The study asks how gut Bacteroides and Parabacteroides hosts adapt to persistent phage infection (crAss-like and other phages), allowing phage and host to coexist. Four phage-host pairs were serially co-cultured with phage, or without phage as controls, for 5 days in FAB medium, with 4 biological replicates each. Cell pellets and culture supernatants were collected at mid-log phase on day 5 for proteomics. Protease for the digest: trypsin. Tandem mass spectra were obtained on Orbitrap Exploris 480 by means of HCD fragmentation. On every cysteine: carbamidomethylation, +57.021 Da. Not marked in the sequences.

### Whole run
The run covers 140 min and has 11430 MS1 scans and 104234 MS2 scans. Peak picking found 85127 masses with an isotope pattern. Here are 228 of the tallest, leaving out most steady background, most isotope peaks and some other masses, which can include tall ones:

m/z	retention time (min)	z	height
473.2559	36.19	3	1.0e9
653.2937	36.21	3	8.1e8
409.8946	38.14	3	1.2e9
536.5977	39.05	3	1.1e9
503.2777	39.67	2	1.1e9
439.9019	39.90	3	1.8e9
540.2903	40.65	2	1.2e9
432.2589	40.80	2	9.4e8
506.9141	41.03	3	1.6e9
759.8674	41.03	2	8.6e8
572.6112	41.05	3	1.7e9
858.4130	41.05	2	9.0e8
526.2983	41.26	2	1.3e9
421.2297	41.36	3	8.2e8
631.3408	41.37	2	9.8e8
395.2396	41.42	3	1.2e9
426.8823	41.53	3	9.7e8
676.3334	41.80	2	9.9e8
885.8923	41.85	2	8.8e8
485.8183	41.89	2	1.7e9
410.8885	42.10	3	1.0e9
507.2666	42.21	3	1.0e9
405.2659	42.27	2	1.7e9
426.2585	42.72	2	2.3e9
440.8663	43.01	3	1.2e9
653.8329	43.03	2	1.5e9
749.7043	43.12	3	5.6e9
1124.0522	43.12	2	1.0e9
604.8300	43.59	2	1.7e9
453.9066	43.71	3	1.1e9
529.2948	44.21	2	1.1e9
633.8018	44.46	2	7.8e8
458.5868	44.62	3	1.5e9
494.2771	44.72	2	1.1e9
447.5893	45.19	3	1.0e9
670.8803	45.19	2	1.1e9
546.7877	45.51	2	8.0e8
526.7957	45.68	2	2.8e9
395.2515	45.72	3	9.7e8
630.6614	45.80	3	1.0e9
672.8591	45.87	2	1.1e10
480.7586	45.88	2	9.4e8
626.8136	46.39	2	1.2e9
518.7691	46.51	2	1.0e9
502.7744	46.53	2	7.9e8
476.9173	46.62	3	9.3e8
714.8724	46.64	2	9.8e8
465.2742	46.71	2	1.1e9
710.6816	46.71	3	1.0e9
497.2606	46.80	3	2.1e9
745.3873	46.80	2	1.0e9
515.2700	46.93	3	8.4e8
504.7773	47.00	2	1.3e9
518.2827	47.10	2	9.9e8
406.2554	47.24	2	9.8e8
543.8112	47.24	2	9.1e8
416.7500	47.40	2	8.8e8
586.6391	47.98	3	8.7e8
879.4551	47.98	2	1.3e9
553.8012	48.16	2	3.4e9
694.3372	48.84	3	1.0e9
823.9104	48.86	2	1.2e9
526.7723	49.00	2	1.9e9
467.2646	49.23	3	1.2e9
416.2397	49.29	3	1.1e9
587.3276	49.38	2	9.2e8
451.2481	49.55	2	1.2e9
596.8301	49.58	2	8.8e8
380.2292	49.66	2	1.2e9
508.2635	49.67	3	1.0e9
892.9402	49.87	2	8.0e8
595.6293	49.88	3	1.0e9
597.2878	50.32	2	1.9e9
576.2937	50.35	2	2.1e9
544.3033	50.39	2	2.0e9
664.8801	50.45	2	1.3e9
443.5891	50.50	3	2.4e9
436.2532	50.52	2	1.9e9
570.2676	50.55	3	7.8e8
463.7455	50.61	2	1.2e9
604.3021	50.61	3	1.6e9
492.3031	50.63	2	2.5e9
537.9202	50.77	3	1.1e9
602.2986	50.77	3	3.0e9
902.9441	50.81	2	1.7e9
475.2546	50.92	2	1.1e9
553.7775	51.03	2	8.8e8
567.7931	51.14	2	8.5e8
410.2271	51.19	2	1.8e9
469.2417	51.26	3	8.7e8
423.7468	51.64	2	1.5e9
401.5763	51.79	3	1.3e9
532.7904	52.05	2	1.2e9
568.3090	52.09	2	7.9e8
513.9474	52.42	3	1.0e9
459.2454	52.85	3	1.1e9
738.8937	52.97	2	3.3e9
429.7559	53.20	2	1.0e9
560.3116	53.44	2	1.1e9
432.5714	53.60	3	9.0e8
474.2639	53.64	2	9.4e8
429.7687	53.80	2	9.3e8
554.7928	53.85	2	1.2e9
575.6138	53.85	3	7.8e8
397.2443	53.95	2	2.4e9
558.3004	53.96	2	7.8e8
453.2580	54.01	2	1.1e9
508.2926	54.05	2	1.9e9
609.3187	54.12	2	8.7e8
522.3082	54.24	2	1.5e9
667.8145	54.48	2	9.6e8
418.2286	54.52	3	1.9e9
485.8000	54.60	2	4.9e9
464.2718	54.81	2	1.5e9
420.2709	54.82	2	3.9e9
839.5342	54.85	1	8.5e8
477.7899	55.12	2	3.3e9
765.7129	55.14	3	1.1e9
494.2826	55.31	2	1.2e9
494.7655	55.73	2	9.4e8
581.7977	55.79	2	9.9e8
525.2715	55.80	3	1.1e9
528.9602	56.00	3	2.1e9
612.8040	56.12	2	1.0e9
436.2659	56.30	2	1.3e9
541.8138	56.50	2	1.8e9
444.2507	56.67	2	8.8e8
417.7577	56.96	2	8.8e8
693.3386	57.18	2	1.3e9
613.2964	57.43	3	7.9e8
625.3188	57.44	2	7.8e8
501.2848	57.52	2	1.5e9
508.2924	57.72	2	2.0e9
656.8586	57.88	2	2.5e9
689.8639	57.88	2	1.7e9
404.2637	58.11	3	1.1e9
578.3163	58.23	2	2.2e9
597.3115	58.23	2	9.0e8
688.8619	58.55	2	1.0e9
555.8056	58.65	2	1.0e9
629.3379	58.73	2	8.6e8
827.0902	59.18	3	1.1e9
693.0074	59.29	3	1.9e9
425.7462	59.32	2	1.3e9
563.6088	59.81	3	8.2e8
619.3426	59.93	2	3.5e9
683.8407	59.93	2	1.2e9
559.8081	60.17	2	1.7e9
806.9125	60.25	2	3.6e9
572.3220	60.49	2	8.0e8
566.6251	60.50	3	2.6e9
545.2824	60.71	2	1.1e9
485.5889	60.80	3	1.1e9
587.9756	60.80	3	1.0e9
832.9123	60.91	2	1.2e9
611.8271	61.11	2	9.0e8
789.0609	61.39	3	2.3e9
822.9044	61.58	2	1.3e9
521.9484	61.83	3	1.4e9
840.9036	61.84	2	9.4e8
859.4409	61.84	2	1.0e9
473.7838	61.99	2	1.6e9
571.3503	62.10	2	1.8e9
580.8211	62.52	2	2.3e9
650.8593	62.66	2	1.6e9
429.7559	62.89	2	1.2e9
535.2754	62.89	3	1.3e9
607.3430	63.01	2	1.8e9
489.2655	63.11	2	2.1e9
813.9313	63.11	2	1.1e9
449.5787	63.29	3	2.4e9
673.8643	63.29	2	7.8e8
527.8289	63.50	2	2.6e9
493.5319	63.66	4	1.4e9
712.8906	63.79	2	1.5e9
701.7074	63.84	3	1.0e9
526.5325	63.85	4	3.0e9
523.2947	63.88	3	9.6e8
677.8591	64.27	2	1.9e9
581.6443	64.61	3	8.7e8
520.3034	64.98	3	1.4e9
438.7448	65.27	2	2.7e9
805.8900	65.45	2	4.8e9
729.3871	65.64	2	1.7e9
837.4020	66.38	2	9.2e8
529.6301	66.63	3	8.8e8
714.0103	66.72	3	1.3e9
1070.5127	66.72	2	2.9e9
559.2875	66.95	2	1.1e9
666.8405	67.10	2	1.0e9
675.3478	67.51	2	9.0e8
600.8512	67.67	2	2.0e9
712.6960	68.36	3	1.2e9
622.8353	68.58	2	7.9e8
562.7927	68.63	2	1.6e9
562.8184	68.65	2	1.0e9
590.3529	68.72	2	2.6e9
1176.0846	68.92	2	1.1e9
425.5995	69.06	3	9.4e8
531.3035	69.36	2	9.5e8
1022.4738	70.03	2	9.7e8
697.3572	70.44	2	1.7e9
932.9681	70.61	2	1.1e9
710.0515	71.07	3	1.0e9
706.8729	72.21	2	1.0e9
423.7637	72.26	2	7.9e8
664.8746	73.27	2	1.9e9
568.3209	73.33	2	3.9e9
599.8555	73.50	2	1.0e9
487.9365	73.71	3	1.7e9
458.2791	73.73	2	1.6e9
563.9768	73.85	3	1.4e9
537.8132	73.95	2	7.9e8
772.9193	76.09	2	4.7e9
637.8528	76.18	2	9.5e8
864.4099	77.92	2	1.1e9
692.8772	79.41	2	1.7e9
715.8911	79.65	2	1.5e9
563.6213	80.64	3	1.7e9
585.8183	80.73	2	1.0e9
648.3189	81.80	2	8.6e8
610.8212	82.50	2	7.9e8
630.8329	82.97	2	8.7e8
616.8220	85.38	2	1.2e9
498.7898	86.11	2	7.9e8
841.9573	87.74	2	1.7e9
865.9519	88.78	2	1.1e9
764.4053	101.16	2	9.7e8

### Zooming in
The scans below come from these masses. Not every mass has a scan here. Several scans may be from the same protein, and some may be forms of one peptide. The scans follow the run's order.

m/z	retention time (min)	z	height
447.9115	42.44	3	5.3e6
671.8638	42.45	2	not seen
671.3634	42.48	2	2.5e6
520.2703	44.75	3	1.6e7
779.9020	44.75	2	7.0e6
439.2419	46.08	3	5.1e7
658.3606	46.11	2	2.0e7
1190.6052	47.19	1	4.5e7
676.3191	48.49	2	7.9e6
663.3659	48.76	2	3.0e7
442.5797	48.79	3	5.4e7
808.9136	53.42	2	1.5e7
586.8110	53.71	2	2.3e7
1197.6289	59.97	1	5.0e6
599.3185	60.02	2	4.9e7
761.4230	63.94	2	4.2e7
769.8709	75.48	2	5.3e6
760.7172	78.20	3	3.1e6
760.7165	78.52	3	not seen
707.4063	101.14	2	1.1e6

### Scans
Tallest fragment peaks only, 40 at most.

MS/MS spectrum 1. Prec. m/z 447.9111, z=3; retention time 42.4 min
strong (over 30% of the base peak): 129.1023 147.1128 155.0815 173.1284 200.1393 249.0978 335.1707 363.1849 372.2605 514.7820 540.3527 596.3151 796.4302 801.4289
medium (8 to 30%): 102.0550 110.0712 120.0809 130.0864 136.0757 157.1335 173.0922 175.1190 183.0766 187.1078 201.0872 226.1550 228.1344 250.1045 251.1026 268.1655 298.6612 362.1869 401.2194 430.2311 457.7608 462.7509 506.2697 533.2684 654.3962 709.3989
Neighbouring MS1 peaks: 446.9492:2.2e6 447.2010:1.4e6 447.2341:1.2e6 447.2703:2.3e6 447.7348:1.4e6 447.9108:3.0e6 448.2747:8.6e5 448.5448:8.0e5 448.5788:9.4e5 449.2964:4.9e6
Proposed peptide: EAINIM[Oxidation]NPAPKK
Assignment confidence: 99%
Protein: Glycoside hydrolase Family 18, chitinase_18 (DWX27_15175, A0AAQ0RRZ9, Bacteroides intestinalis)
Annotation: 129.1023 y1-H2O, 147.1128 y1, 372.2605 y3, 540.3527 y5, 801.4289 y7, 514.7820 y9²⁺, 130.0864 y1-NH3, 173.0922 a2, 654.3962 y6, 102.0550 a1, 183.0766 b2-H2O, 457.7608 y8²⁺, 506.2697 y9-NH3²⁺, 201.0872 b2, 401.2194 y7²⁺

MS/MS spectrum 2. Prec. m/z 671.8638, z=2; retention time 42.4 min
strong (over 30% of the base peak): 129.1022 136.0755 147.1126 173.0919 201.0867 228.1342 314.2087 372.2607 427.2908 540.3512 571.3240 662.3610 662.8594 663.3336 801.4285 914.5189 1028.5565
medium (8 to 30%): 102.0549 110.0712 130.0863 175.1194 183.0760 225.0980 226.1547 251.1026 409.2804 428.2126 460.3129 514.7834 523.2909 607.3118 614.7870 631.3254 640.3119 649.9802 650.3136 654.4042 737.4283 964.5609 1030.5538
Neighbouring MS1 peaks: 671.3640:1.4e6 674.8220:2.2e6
Proposed peptide: EAINIM[Oxidation]NPAPKK isolated at M+1
Assignment confidence: 99%
Protein: Glycoside hydrolase Family 18, chitinase_18 (DWX27_15175, A0AAQ0RRZ9, Bacteroides intestinalis)
Annotation: 201.0867 b2, 129.1022 y1-H2O, 1028.5565 y9, 372.2607 y3, 801.4285 y7, 147.1126 y1, 662.8594 prec-NH3²⁺, 173.0919 a2, 914.5189 y8, 662.3610 prec-H2O²⁺, 540.3512 y5, 228.1342 internal IN, 571.3240 y10²⁺, 964.5609 y9-CH4SO, 226.1547 internal PK, 183.0760 b2-H2O, 737.4283 y7-CH4SO, 428.2126 b4, 514.7834 y9²⁺, 102.0549 a1, 130.0863 y1-NH3, 523.2909 b5-H2O

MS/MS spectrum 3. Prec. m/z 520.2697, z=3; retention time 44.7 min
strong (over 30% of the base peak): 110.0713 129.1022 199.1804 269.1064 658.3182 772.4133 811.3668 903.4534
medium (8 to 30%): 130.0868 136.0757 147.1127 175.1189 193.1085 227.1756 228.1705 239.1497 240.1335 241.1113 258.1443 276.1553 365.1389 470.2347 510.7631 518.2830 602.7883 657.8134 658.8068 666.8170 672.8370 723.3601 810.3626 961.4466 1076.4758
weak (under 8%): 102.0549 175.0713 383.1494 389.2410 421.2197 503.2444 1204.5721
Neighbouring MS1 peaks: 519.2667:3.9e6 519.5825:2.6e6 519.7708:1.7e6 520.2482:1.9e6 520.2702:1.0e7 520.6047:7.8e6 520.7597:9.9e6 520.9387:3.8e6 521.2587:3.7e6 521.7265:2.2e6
Proposed peptide: LLQKDGGDDVEIEK
Assignment confidence: 99%
Protein: ATP-dependent Clp protease ATP-binding subunit ClpX (clpX, A0A414L2L5, Bacteroides intestinalis)
Annotation: 129.1022 y1-H2O, 199.1804 a2, 658.3182 y12-H2O²⁺ M+1, 657.8134 y12-H2O²⁺, 1076.4758 y10, 147.1127 y1, 723.3601 y13²⁺, 602.7883 y11²⁺, 518.2830 y4, 961.4466 y9, 276.1553 y2, 227.1756 b2, 258.1443 y2-H2O, 666.8170 y12²⁺, 130.0868 y1-NH3, 1204.5721 y11, 102.0549 Imm-E, 389.2410 y3

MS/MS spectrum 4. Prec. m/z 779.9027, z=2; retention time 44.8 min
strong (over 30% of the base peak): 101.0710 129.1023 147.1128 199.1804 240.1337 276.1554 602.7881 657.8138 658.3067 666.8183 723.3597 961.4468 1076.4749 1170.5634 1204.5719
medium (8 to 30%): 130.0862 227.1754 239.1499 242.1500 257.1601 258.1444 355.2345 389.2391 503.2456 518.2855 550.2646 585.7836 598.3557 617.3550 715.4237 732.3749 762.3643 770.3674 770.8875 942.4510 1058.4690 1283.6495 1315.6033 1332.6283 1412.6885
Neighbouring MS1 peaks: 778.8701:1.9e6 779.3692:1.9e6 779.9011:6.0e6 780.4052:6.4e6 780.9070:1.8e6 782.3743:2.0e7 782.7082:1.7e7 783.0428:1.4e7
Same neutral mass as scan 3, in a different charge state and at about the same time. Shared peaks include scan 3's y3, y4, y9, y10, y11, y11²⁺, y12²⁺ and y13²⁺.
Proposed peptide: LLQKDGGDDVEIEK
Assignment confidence: 99%
Protein: ATP-dependent Clp protease ATP-binding subunit ClpX (clpX, A0A414L2L5, Bacteroides intestinalis)
Annotation: 1076.4749 y10, 658.3067 y12-NH3²⁺, 1204.5719 y11, 101.0710 Imm-Q, 657.8138 y12-H2O²⁺, 961.4468 y9, 129.1023 y1-H2O, 199.1804 a2, 666.8183 y12²⁺, 147.1128 y1, 723.3597 y13²⁺, 276.1554 y2, 1170.5634 b11, 602.7881 y11²⁺, 227.1754 b2, 355.2345 b3, 258.1444 y2-H2O, 389.2391 y3, 598.3557 b5, 617.3550 y5, 1332.6283 y12, 130.0862 y1-NH3, 942.4510 b9, 1283.6495 b12, 518.2855 y4, 257.1601 internal QK, 732.3749 y6, 242.1500 internal LQ, 1315.6033 y12-NH3, 1412.6885 b13, 1058.4690 y10-H2O, 585.7836 b11²⁺

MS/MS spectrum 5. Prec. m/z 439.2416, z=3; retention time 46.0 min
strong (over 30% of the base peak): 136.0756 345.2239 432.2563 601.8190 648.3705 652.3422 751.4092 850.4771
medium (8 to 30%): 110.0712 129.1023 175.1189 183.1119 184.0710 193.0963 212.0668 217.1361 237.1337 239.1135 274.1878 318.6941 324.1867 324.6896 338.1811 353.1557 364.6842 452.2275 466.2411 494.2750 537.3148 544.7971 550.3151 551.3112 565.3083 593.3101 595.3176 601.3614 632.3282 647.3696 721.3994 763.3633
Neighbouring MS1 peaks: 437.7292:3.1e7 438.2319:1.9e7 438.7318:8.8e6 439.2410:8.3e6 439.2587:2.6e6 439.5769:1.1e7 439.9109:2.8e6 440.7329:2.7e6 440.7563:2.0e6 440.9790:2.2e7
Proposed peptide: LNTHVVGYSAVR
Assignment confidence: 99%
Protein: ATP-dependent Clp protease ATP-binding subunit ClpX (clpX, A0A414L2L5, Bacteroides intestinalis)
Annotation: 652.3422 y6, 432.2563 y4, 136.0756 Imm-Y, 751.4092 y7, 850.4771 y8, 345.2239 y3, 601.8190 y11²⁺, 175.1189 y1, 110.0712 Imm-H, 565.3083 b5, 466.2411 b4, 595.3176 y5, 494.2750 y9²⁺, 239.1135 internal TH, 274.1878 y2, 353.1557 internal NTH, 721.3994 b7, 452.2275 internal NTHV, 593.3101 y11-NH3²⁺, 544.7971 y10²⁺, 338.1811 internal THV, 237.1337 internal HV, 537.3148 a5

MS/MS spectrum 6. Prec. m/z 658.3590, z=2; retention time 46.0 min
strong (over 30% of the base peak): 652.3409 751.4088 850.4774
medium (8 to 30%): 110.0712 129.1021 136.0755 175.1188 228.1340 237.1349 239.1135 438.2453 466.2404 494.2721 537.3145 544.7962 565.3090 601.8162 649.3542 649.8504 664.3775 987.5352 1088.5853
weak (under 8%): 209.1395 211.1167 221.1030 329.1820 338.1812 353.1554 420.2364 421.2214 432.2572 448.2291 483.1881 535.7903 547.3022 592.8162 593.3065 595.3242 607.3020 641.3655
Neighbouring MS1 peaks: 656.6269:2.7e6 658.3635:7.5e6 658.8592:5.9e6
Same neutral mass as scan 5, at another charge and at about the same time. Shared peaks include that scan's y4, y5, y6, y7, y8, y9²⁺, y10²⁺ and y11²⁺.
Proposed peptide: LNTHVVGYSAVR
Assignment confidence: 99%
Protein: ATP-dependent Clp protease ATP-binding subunit ClpX (clpX, A0A414L2L5, Bacteroides intestinalis)
Annotation: 751.4088 y7, 850.4774 y8, 652.3409 y6, 494.2721 y9²⁺, 565.3090 b5, 110.0712 Imm-H, 466.2404 b4, 175.1188 y1, 987.5352 y9, 544.7962 y10²⁺, 438.2453 a4, 239.1135 internal TH, 649.8504 prec-NH3²⁺, 228.1340 b2, 649.3542 prec-H2O²⁺, 601.8162 y11²⁺, 1088.5853 y10, 537.3145 a5, 136.0755 Imm-Y, 237.1349 internal HV, 664.3775 b6, 338.1812 internal THV, 595.3242 y5, 209.1395 internal HV-CO, 432.2572 y4, 448.2291 b4-H2O, 535.7903 y10-H2O²⁺, 329.1820 b3, 353.1554 internal NTH, 592.8162 y11-H2O²⁺, 221.1030 internal TH-H2O, 211.1167 internal TH-CO, 593.3065 y11-NH3²⁺, 547.3022 b5-H2O

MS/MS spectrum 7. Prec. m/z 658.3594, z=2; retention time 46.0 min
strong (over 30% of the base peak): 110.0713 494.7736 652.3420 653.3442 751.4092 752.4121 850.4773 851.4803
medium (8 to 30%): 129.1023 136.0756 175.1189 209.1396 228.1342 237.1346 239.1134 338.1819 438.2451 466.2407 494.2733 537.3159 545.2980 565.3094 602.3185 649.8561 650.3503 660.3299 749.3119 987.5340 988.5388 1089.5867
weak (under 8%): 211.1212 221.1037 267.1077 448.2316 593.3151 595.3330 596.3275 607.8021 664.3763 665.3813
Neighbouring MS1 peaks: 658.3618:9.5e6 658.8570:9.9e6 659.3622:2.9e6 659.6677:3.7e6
The same precursor as scan 6 and at about the same time. The peaks in common include that scan's b5, b6, y1, y6, y7, y8, y9 and y9²⁺.
Proposed peptide: LNTHVVGYSAVR
Assignment confidence: 99%
Protein: ATP-dependent Clp protease ATP-binding subunit ClpX (clpX, A0A414L2L5, Bacteroides intestinalis)
Annotation: 751.4092 y7, 652.3420 y6, 850.4773 y8, 110.0713 Imm-H, 175.1189 y1, 466.2407 b4, 565.3094 b5, 228.1342 b2, 438.2451 a4, 987.5340 y9, 537.3159 a5, 494.2733 y9²⁺, 338.1819 internal THV, 136.0756 Imm-Y, 664.3763 b6, 448.2316 b4-H2O

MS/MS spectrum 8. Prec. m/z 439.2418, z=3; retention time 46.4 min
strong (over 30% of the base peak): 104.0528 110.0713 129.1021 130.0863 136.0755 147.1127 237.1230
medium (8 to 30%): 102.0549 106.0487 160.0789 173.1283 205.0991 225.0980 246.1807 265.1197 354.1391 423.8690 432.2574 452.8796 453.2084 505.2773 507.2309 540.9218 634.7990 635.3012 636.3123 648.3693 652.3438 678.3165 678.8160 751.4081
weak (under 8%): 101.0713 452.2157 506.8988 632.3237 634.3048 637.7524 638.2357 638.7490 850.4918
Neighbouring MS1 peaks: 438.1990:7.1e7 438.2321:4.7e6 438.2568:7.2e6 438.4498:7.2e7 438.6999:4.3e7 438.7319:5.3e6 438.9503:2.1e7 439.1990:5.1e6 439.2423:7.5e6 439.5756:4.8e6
The same neutral mass as scan 6, at another charge and at about the same time. Recurring here: that scan's y4, y6, y7 and y8.
Proposed peptide: LNTHVVGYSAVR
Assignment confidence: 90%
Protein: ATP-dependent Clp protease ATP-binding subunit ClpX (clpX, A0A414L2L5, Bacteroides intestinalis)
Annotation: 110.0713 Imm-H, 136.0755 Imm-Y, 432.2574 y4, 652.3438 y6, 751.4081 y7, 850.4918 y8

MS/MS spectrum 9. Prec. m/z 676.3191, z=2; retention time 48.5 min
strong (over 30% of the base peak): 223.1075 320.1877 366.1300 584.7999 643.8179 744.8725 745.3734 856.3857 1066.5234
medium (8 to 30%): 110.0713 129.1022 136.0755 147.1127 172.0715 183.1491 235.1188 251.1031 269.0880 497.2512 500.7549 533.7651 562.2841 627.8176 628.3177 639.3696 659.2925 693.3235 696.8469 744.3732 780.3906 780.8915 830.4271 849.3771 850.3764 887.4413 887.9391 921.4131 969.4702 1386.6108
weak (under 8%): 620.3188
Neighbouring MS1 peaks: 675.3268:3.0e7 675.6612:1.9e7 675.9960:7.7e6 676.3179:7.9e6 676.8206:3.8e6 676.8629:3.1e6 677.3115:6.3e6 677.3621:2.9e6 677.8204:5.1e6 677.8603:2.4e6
Proposed peptide: GNNPIYMSAEQK
Assignment confidence: 99%
Protein: Glycoside hydrolase Family 18, chitinase_18 (DWX27_15175, A0AAQ0RRZ9, Bacteroides intestinalis)
Annotation: 856.3857 y7, 1066.5234 y9, 693.3235 y6, 129.1022 y1-H2O, 172.0715 b2, 562.2841 y5, 533.7651 y9²⁺, 969.4702 y8, 147.1127 y1, 136.0755 Imm-Y, 269.0880 b3-NH3

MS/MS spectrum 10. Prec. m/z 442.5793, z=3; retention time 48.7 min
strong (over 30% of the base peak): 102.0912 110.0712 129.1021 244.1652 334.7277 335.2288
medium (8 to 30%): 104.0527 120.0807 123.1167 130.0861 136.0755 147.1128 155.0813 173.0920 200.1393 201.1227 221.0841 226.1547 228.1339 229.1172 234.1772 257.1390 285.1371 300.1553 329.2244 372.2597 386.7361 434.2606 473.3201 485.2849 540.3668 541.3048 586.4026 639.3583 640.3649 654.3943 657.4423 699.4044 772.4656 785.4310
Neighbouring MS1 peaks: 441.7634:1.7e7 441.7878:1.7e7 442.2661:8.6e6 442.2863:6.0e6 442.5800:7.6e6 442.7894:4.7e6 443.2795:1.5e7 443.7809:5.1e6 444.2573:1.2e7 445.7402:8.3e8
Compared with scan 1, the neutral mass is about 16.00 Da lighter. The peaks in common include that scan's y1, y3 and y6. Moved by the same mass: scan 1's y7 to 785.4310.
Proposed peptide: EAINIMNPAPKK
Assignment confidence: 85%
Protein: Glycoside hydrolase Family 18, chitinase_18 (DWX27_15175, A0AAQ0RRZ9, Bacteroides intestinalis)
Annotation: 129.1021 y1-H2O, 372.2597 y3, 147.1128 y1, 785.4310 y7, 104.0527 Imm-M, 654.3943 y6, 541.3048 b5, 173.0920 a2, 130.0861 y1-NH3

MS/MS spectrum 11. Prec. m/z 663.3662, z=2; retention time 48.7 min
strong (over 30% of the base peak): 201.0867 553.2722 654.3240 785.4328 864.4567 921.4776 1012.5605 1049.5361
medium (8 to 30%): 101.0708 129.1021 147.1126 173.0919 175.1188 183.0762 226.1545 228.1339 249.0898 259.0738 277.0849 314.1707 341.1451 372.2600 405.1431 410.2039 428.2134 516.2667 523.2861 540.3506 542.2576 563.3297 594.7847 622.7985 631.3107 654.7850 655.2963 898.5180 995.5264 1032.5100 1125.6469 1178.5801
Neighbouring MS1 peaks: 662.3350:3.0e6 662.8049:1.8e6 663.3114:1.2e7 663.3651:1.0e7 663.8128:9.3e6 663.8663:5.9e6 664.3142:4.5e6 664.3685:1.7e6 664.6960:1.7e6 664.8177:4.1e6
Same neutral mass as scan 10, at another charge and at about the same time. Shared peaks include that scan's y1, y3 and y7.
Proposed peptide: EAINIMNPAPKK
Assignment confidence: 99%
Protein: Glycoside hydrolase Family 18, chitinase_18 (DWX27_15175, A0AAQ0RRZ9, Bacteroides intestinalis)
Annotation: 785.4328 y7, 1012.5605 y9, 201.0867 b2, 654.3240 b6-H2O, 372.2600 y3, 898.5180 y8, 540.3506 y5, 228.1339 internal IN, 173.0919 a2, 428.2134 b4, 129.1021 y1-H2O, 523.2861 b5-H2O, 1125.6469 y10, 226.1545 internal PK, 563.3297 y10²⁺, 183.0762 b2-H2O, 410.2039 b4-H2O, 147.1126 y1, 314.1707 b3, 995.5264 y9-NH3
Apparently also in the isolation window: M[Oxidation]EQGPLTGSYAR [z=2] - 175.1188 y1, 277.0849 b2, 405.1431 b3, 553.2722 y5, 864.4567 y8, 921.4776 y9, 1049.5361 y10, 1178.5801 y11

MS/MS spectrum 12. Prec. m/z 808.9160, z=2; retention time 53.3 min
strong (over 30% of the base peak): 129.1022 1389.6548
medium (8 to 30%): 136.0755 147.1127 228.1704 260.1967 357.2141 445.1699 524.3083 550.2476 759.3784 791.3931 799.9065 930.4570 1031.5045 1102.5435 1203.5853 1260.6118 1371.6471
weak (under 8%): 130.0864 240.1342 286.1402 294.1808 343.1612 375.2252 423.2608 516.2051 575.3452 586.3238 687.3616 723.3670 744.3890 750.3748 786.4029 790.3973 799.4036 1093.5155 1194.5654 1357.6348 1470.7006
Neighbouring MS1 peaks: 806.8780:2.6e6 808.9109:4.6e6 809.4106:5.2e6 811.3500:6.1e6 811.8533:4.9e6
Proposed peptide: VKEGTATGSFDTYLK
Assignment confidence: 99%
Protein: Glycoside hydrolase Family 18, chitinase_18 (DWX27_15175, A0AAQ0RRZ9, Bacteroides intestinalis)
Annotation: 129.1022 y1-H2O, 1389.6548 y13, 799.9065 prec-H2O²⁺, 1260.6118 y12, 759.3784 y14²⁺, 228.1704 b2, 1031.5045 y9, 1102.5435 y10, 930.4570 y8, 147.1127 y1, 260.1967 y2, 357.2141 b3, 524.3083 y4, 1371.6471 y13-H2O, 136.0755 Imm-Y, 1203.5853 y11, 130.0864 y1-NH3, 1357.6348 b13, 1093.5155 b11, 687.3616 b7, 744.3890 b8, 1470.7006 b14, 423.2608 y3, 586.3238 b6, 1194.5654 b12, 786.4029 y6, 750.3748 y14-H2O²⁺

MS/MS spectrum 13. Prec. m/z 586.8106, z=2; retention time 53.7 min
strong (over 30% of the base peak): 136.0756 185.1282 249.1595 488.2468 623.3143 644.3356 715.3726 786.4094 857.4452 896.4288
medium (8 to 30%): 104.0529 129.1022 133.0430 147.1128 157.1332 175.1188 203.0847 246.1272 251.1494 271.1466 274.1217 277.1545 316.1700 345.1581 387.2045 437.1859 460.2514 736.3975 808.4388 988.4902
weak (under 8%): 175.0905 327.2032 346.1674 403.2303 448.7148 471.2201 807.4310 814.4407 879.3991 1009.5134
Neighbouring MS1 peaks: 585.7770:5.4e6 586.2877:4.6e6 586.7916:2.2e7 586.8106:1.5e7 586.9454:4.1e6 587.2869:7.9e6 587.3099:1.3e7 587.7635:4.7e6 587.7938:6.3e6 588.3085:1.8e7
Proposed peptide: LAMAAAGVPTDR
Assignment confidence: 99%
Protein: Glycoside hydrolase Family 18, chitinase_18 (DWX27_15175, A0AAQ0RRZ9, Bacteroides intestinalis)
Annotation: 644.3356 y6, 786.4094 y8, 715.3726 y7, 857.4452 y9, 488.2468 y4, 185.1282 b2, 274.1217 internal AMA, 104.0529 Imm-M, 175.1188 y1, 157.1332 a2, 316.1700 b3, 988.4902 y10, 387.2045 b4, 345.1581 internal AMAA, 471.2201 y4-NH3
Apparently also in the isolation window: YICIYGGAQK [z=2] - 147.1128 y1, 277.1545 b2, 403.2303 y4, 437.1859 b3, 460.2514 y5, 623.3143 y6, 736.3975 y7, 896.4288 y8, 1009.5134 y9

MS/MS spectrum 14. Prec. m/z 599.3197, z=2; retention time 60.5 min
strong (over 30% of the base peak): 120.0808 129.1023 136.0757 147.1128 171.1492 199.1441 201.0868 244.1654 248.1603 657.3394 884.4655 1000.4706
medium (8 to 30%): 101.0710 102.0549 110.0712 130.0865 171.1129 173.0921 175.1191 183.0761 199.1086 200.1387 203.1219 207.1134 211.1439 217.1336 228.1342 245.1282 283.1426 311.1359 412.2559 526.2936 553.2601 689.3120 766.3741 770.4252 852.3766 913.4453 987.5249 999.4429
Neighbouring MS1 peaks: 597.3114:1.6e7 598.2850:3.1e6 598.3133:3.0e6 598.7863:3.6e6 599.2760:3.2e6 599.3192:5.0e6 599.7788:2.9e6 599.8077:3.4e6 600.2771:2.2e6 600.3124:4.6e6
Relative to scan 10, this peptide measures about 128.09 Da lighter. The peaks in common include scan 10's y1. Shifted by that mass: scan 10's y3 to 244.1654 (y2 here), y6 to 526.2936 (y5 here), y7 to 657.3394 (y6 here).
Proposed peptide: EAINIMNPAPK
Assignment confidence: 99%
Protein: Glycoside hydrolase Family 18, chitinase_18 (DWX27_15175, A0AAQ0RRZ9, Bacteroides intestinalis)
Annotation: 129.1023 y1-H2O, 884.4655 y8, 657.3394 y6, 201.0868 b2, 244.1654 y2, 147.1128 y1, 412.2559 y4, 173.0921 a2, 770.4252 y7, 283.1426 internal NPA, 130.0865 y1-NH3, 102.0549 a1, 526.2936 y5, 183.0761 b2-H2O

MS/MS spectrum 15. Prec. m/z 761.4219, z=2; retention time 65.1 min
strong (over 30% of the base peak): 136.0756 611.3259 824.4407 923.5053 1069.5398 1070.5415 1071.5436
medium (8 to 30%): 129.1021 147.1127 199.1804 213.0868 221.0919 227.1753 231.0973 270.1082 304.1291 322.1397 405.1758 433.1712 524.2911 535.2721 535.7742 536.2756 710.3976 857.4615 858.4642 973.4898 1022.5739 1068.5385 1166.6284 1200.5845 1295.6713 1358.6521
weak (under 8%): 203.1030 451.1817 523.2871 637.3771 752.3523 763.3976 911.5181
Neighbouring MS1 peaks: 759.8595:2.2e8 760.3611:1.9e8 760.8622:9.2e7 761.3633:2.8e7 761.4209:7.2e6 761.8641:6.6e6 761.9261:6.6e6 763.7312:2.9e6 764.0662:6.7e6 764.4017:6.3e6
Proposed peptide: LLEGSVVNVPPQGGR
Assignment confidence: 99%
Protein: ATP-dependent Clp protease ATP-binding subunit ClpX (clpX, A0A414L2L5, Bacteroides intestinalis)
Annotation: 611.3259 y6, 923.5053 y9, 824.4407 y8, 199.1804 a2, 227.1753 b2, 1166.6284 y12, 710.3976 y7, 1295.6713 y13, 1022.5739 y10, 911.5181 b9
Apparently also in the isolation window: YGTEPDGYINYVK [z=2] - 147.1127 y1, 221.0919 b2, 322.1397 b3, 451.1817 b4, 523.2871 y4, 1068.5385 y9

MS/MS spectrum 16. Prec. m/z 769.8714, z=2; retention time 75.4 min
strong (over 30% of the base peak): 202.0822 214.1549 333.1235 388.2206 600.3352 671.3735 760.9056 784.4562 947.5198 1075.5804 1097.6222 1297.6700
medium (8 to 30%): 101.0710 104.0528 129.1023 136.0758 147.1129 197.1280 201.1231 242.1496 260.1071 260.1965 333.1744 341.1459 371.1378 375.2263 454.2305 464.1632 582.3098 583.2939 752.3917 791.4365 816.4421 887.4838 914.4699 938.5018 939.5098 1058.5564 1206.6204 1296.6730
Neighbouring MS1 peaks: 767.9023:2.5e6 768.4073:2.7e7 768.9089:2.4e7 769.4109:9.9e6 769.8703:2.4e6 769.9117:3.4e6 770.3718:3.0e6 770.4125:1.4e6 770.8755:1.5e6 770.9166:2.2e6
Proposed peptide: SNMMQYIAPQDLK
Assignment confidence: 99%
Protein: ATP-dependent Clp protease ATP-binding subunit ClpX (clpX, A0A414L2L5, Bacteroides intestinalis)
Annotation: 202.0822 b2, 600.3352 y5, 671.3735 y6, 333.1235 b3, 947.5198 y8, 784.4562 y7, 1075.5804 y9, 147.1129 y1, 129.1023 y1-H2O, 1206.6204 y10, 341.1459 internal PQD, 136.0758 Imm-Y, 1058.5564 y9-NH3, 104.0528 Imm-M, 101.0710 Imm-Q, 454.2305 internal PQDL, 260.1071 internal MQ, 260.1965 y2, 375.2263 y3, 464.1632 b4

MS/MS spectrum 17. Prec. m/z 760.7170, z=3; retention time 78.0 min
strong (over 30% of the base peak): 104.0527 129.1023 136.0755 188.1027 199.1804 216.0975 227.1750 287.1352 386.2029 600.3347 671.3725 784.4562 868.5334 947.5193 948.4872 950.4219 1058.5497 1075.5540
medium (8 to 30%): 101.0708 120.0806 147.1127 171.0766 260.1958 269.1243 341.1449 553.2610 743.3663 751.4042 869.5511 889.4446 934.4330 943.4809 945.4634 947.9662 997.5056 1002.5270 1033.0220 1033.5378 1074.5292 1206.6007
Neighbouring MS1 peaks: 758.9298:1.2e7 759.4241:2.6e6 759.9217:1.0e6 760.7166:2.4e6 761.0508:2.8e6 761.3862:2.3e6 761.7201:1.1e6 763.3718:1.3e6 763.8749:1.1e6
Relative to scan 16, the neutral mass is about 741.40 Da heavier. The peaks in common include that scan's y1, y2, y5, y6, y7 and y8. Moved by the same mass: that scan's b2 to 943.4809 (b9 here), b3 to 1074.5292 (b10 here).
Proposed peptide: NTAVIDKSNMMQYIAPQDLK
Assignment confidence: 99%
Protein: ATP-dependent Clp protease ATP-binding subunit ClpX (clpX, A0A414L2L5, Bacteroides intestinalis)
Annotation: 600.3347 y5, 216.0975 b2, 671.3725 y6, 947.5193 y8, 784.4562 y7, 136.0755 Imm-Y, 104.0527 Imm-M, 287.1352 b3, 1058.5497 y9-NH3, 188.1027 a2, 129.1023 y1-H2O, 386.2029 b4, 147.1127 y1, 101.0708 Imm-Q, 341.1449 internal PQD, 1074.5292 b10, 947.9662 y16²⁺, 997.5056 y17²⁺, 260.1958 y2, 269.1243 b3-H2O, 1033.0220 y18²⁺, 943.4809 b9

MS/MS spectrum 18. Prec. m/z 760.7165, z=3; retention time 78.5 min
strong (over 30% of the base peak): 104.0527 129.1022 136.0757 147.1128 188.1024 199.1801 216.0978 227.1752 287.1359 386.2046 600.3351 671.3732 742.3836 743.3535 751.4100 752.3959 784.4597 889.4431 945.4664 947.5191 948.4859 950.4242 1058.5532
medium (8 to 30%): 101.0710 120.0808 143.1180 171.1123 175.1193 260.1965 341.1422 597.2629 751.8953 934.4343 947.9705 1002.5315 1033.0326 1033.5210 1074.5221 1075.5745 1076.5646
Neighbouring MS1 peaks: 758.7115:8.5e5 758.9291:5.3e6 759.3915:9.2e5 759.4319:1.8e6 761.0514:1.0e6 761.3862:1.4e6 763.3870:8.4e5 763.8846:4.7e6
Same precursor as scan 17 and at about the same time. The peaks in common include scan 17's y1, y2, y5, y6, y7, y8, y16²⁺ and y18²⁺.
Proposed peptide: NTAVIDKSNMMQYIAPQDLK
Assignment confidence: 99%
Protein: ATP-dependent Clp protease ATP-binding subunit ClpX (clpX, A0A414L2L5, Bacteroides intestinalis)
Annotation: 216.0978 b2, 671.3732 y6, 600.3351 y5, 136.0757 Imm-Y, 784.4597 y7, 947.5191 y8, 104.0527 Imm-M, 1058.5532 y9-NH3, 129.1022 y1-H2O, 287.1359 b3, 188.1024 a2, 147.1128 y1, 889.4431 b16²⁺, 386.2046 b4, 101.0710 Imm-Q, 1075.5745 y9, 143.1180 internal AV-CO, 260.1965 y2, 1033.0326 y18²⁺, 1074.5221 b10, 947.9705 y16²⁺, 171.1123 internal AV

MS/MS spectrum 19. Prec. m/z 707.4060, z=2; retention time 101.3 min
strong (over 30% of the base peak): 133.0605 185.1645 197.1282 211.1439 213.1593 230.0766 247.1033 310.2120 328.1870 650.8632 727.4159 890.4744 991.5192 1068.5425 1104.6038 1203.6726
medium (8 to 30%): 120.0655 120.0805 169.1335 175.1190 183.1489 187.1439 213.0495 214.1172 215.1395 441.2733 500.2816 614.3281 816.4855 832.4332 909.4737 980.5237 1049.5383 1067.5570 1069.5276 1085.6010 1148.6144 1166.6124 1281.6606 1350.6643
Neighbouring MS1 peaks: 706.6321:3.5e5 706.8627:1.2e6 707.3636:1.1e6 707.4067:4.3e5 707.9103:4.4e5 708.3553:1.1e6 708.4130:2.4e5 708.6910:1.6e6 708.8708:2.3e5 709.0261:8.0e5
Proposed peptide: LPVLTYLNPLDR
Assignment confidence: 99%
Protein: ATP-dependent Clp protease ATP-binding subunit ClpX (clpX, A0A414L2L5, Bacteroides intestinalis)
Annotation: 991.5192 y8, 1104.6038 y9, 310.2120 b3, 890.4744 y7, 211.1439 b2, 727.4159 y6, 1203.6726 y10, 650.8632 y11²⁺, 614.3281 y5, 183.1489 a2, 175.1190 y1, 500.2816 y4
Apparently also in the isolation window: VLDLIAHM[Oxidation]ASVNN [z=2] - 133.0605 y1, 213.1593 b2, 247.1033 y2, 328.1870 b3, 441.2733 b4, 980.5237 b9, 1067.5570 b10

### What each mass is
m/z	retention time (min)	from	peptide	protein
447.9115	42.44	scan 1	EAINIM[Oxidation]NPAPKK	Glycoside hydrolase Family 18, chitinase_18 (A0AAQ0RRZ9)
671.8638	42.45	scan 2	EAINIM[Oxidation]NPAPKK isolated at M+1	Glycoside hydrolase Family 18, chitinase_18 (A0AAQ0RRZ9)
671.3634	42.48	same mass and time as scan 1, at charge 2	EAINIM[Oxidation]NPAPKK	Glycoside hydrolase Family 18, chitinase_18 (A0AAQ0RRZ9)
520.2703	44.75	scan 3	LLQKDGGDDVEIEK	clpX
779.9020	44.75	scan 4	LLQKDGGDDVEIEK	clpX
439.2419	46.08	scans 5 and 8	LNTHVVGYSAVR	clpX
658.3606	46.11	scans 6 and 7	LNTHVVGYSAVR	clpX
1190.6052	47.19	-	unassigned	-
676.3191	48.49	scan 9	GNNPIYMSAEQK	Glycoside hydrolase Family 18, chitinase_18 (A0AAQ0RRZ9)
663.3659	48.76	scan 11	EAINIMNPAPKK	Glycoside hydrolase Family 18, chitinase_18 (A0AAQ0RRZ9)
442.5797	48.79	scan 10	EAINIMNPAPKK	Glycoside hydrolase Family 18, chitinase_18 (A0AAQ0RRZ9)
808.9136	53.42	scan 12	VKEGTATGSFDTYLK	Glycoside hydrolase Family 18, chitinase_18 (A0AAQ0RRZ9)
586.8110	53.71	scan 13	LAMAAAGVPTDR	Glycoside hydrolase Family 18, chitinase_18 (A0AAQ0RRZ9)
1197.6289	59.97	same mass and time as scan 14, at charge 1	EAINIMNPAPK	Glycoside hydrolase Family 18, chitinase_18 (A0AAQ0RRZ9)
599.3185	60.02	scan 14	EAINIMNPAPK	Glycoside hydrolase Family 18, chitinase_18 (A0AAQ0RRZ9)
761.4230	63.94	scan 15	LLEGSVVNVPPQGGR	clpX
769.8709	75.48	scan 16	SNMMQYIAPQDLK	clpX
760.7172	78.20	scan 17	NTAVIDKSNMMQYIAPQDLK	clpX
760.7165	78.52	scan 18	NTAVIDKSNMMQYIAPQDLK	clpX
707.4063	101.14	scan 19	LPVLTYLNPLDR	clpX

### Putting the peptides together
- Scans 1, 2, 9, 10, 11, 12, 13 and 14: 5 peptides of Glycoside hydrolase Family 18, chitinase_18 (DWX27_15175, A0AAQ0RRZ9, Bacteroides intestinalis). These scans cover residues 137-151, 173-184, 250-261 and 327-338 of its 338 residues.
- Scans 3, 4, 5, 6, 7, 8, 15, 16, 17, 18 and 19: 6 peptides of ATP-dependent Clp protease ATP-binding subunit ClpX (clpX, A0A414L2L5, Bacteroides intestinalis). These scans cover residues 100-113, 215-229, 263-294 and 306-317 of its 415 residues.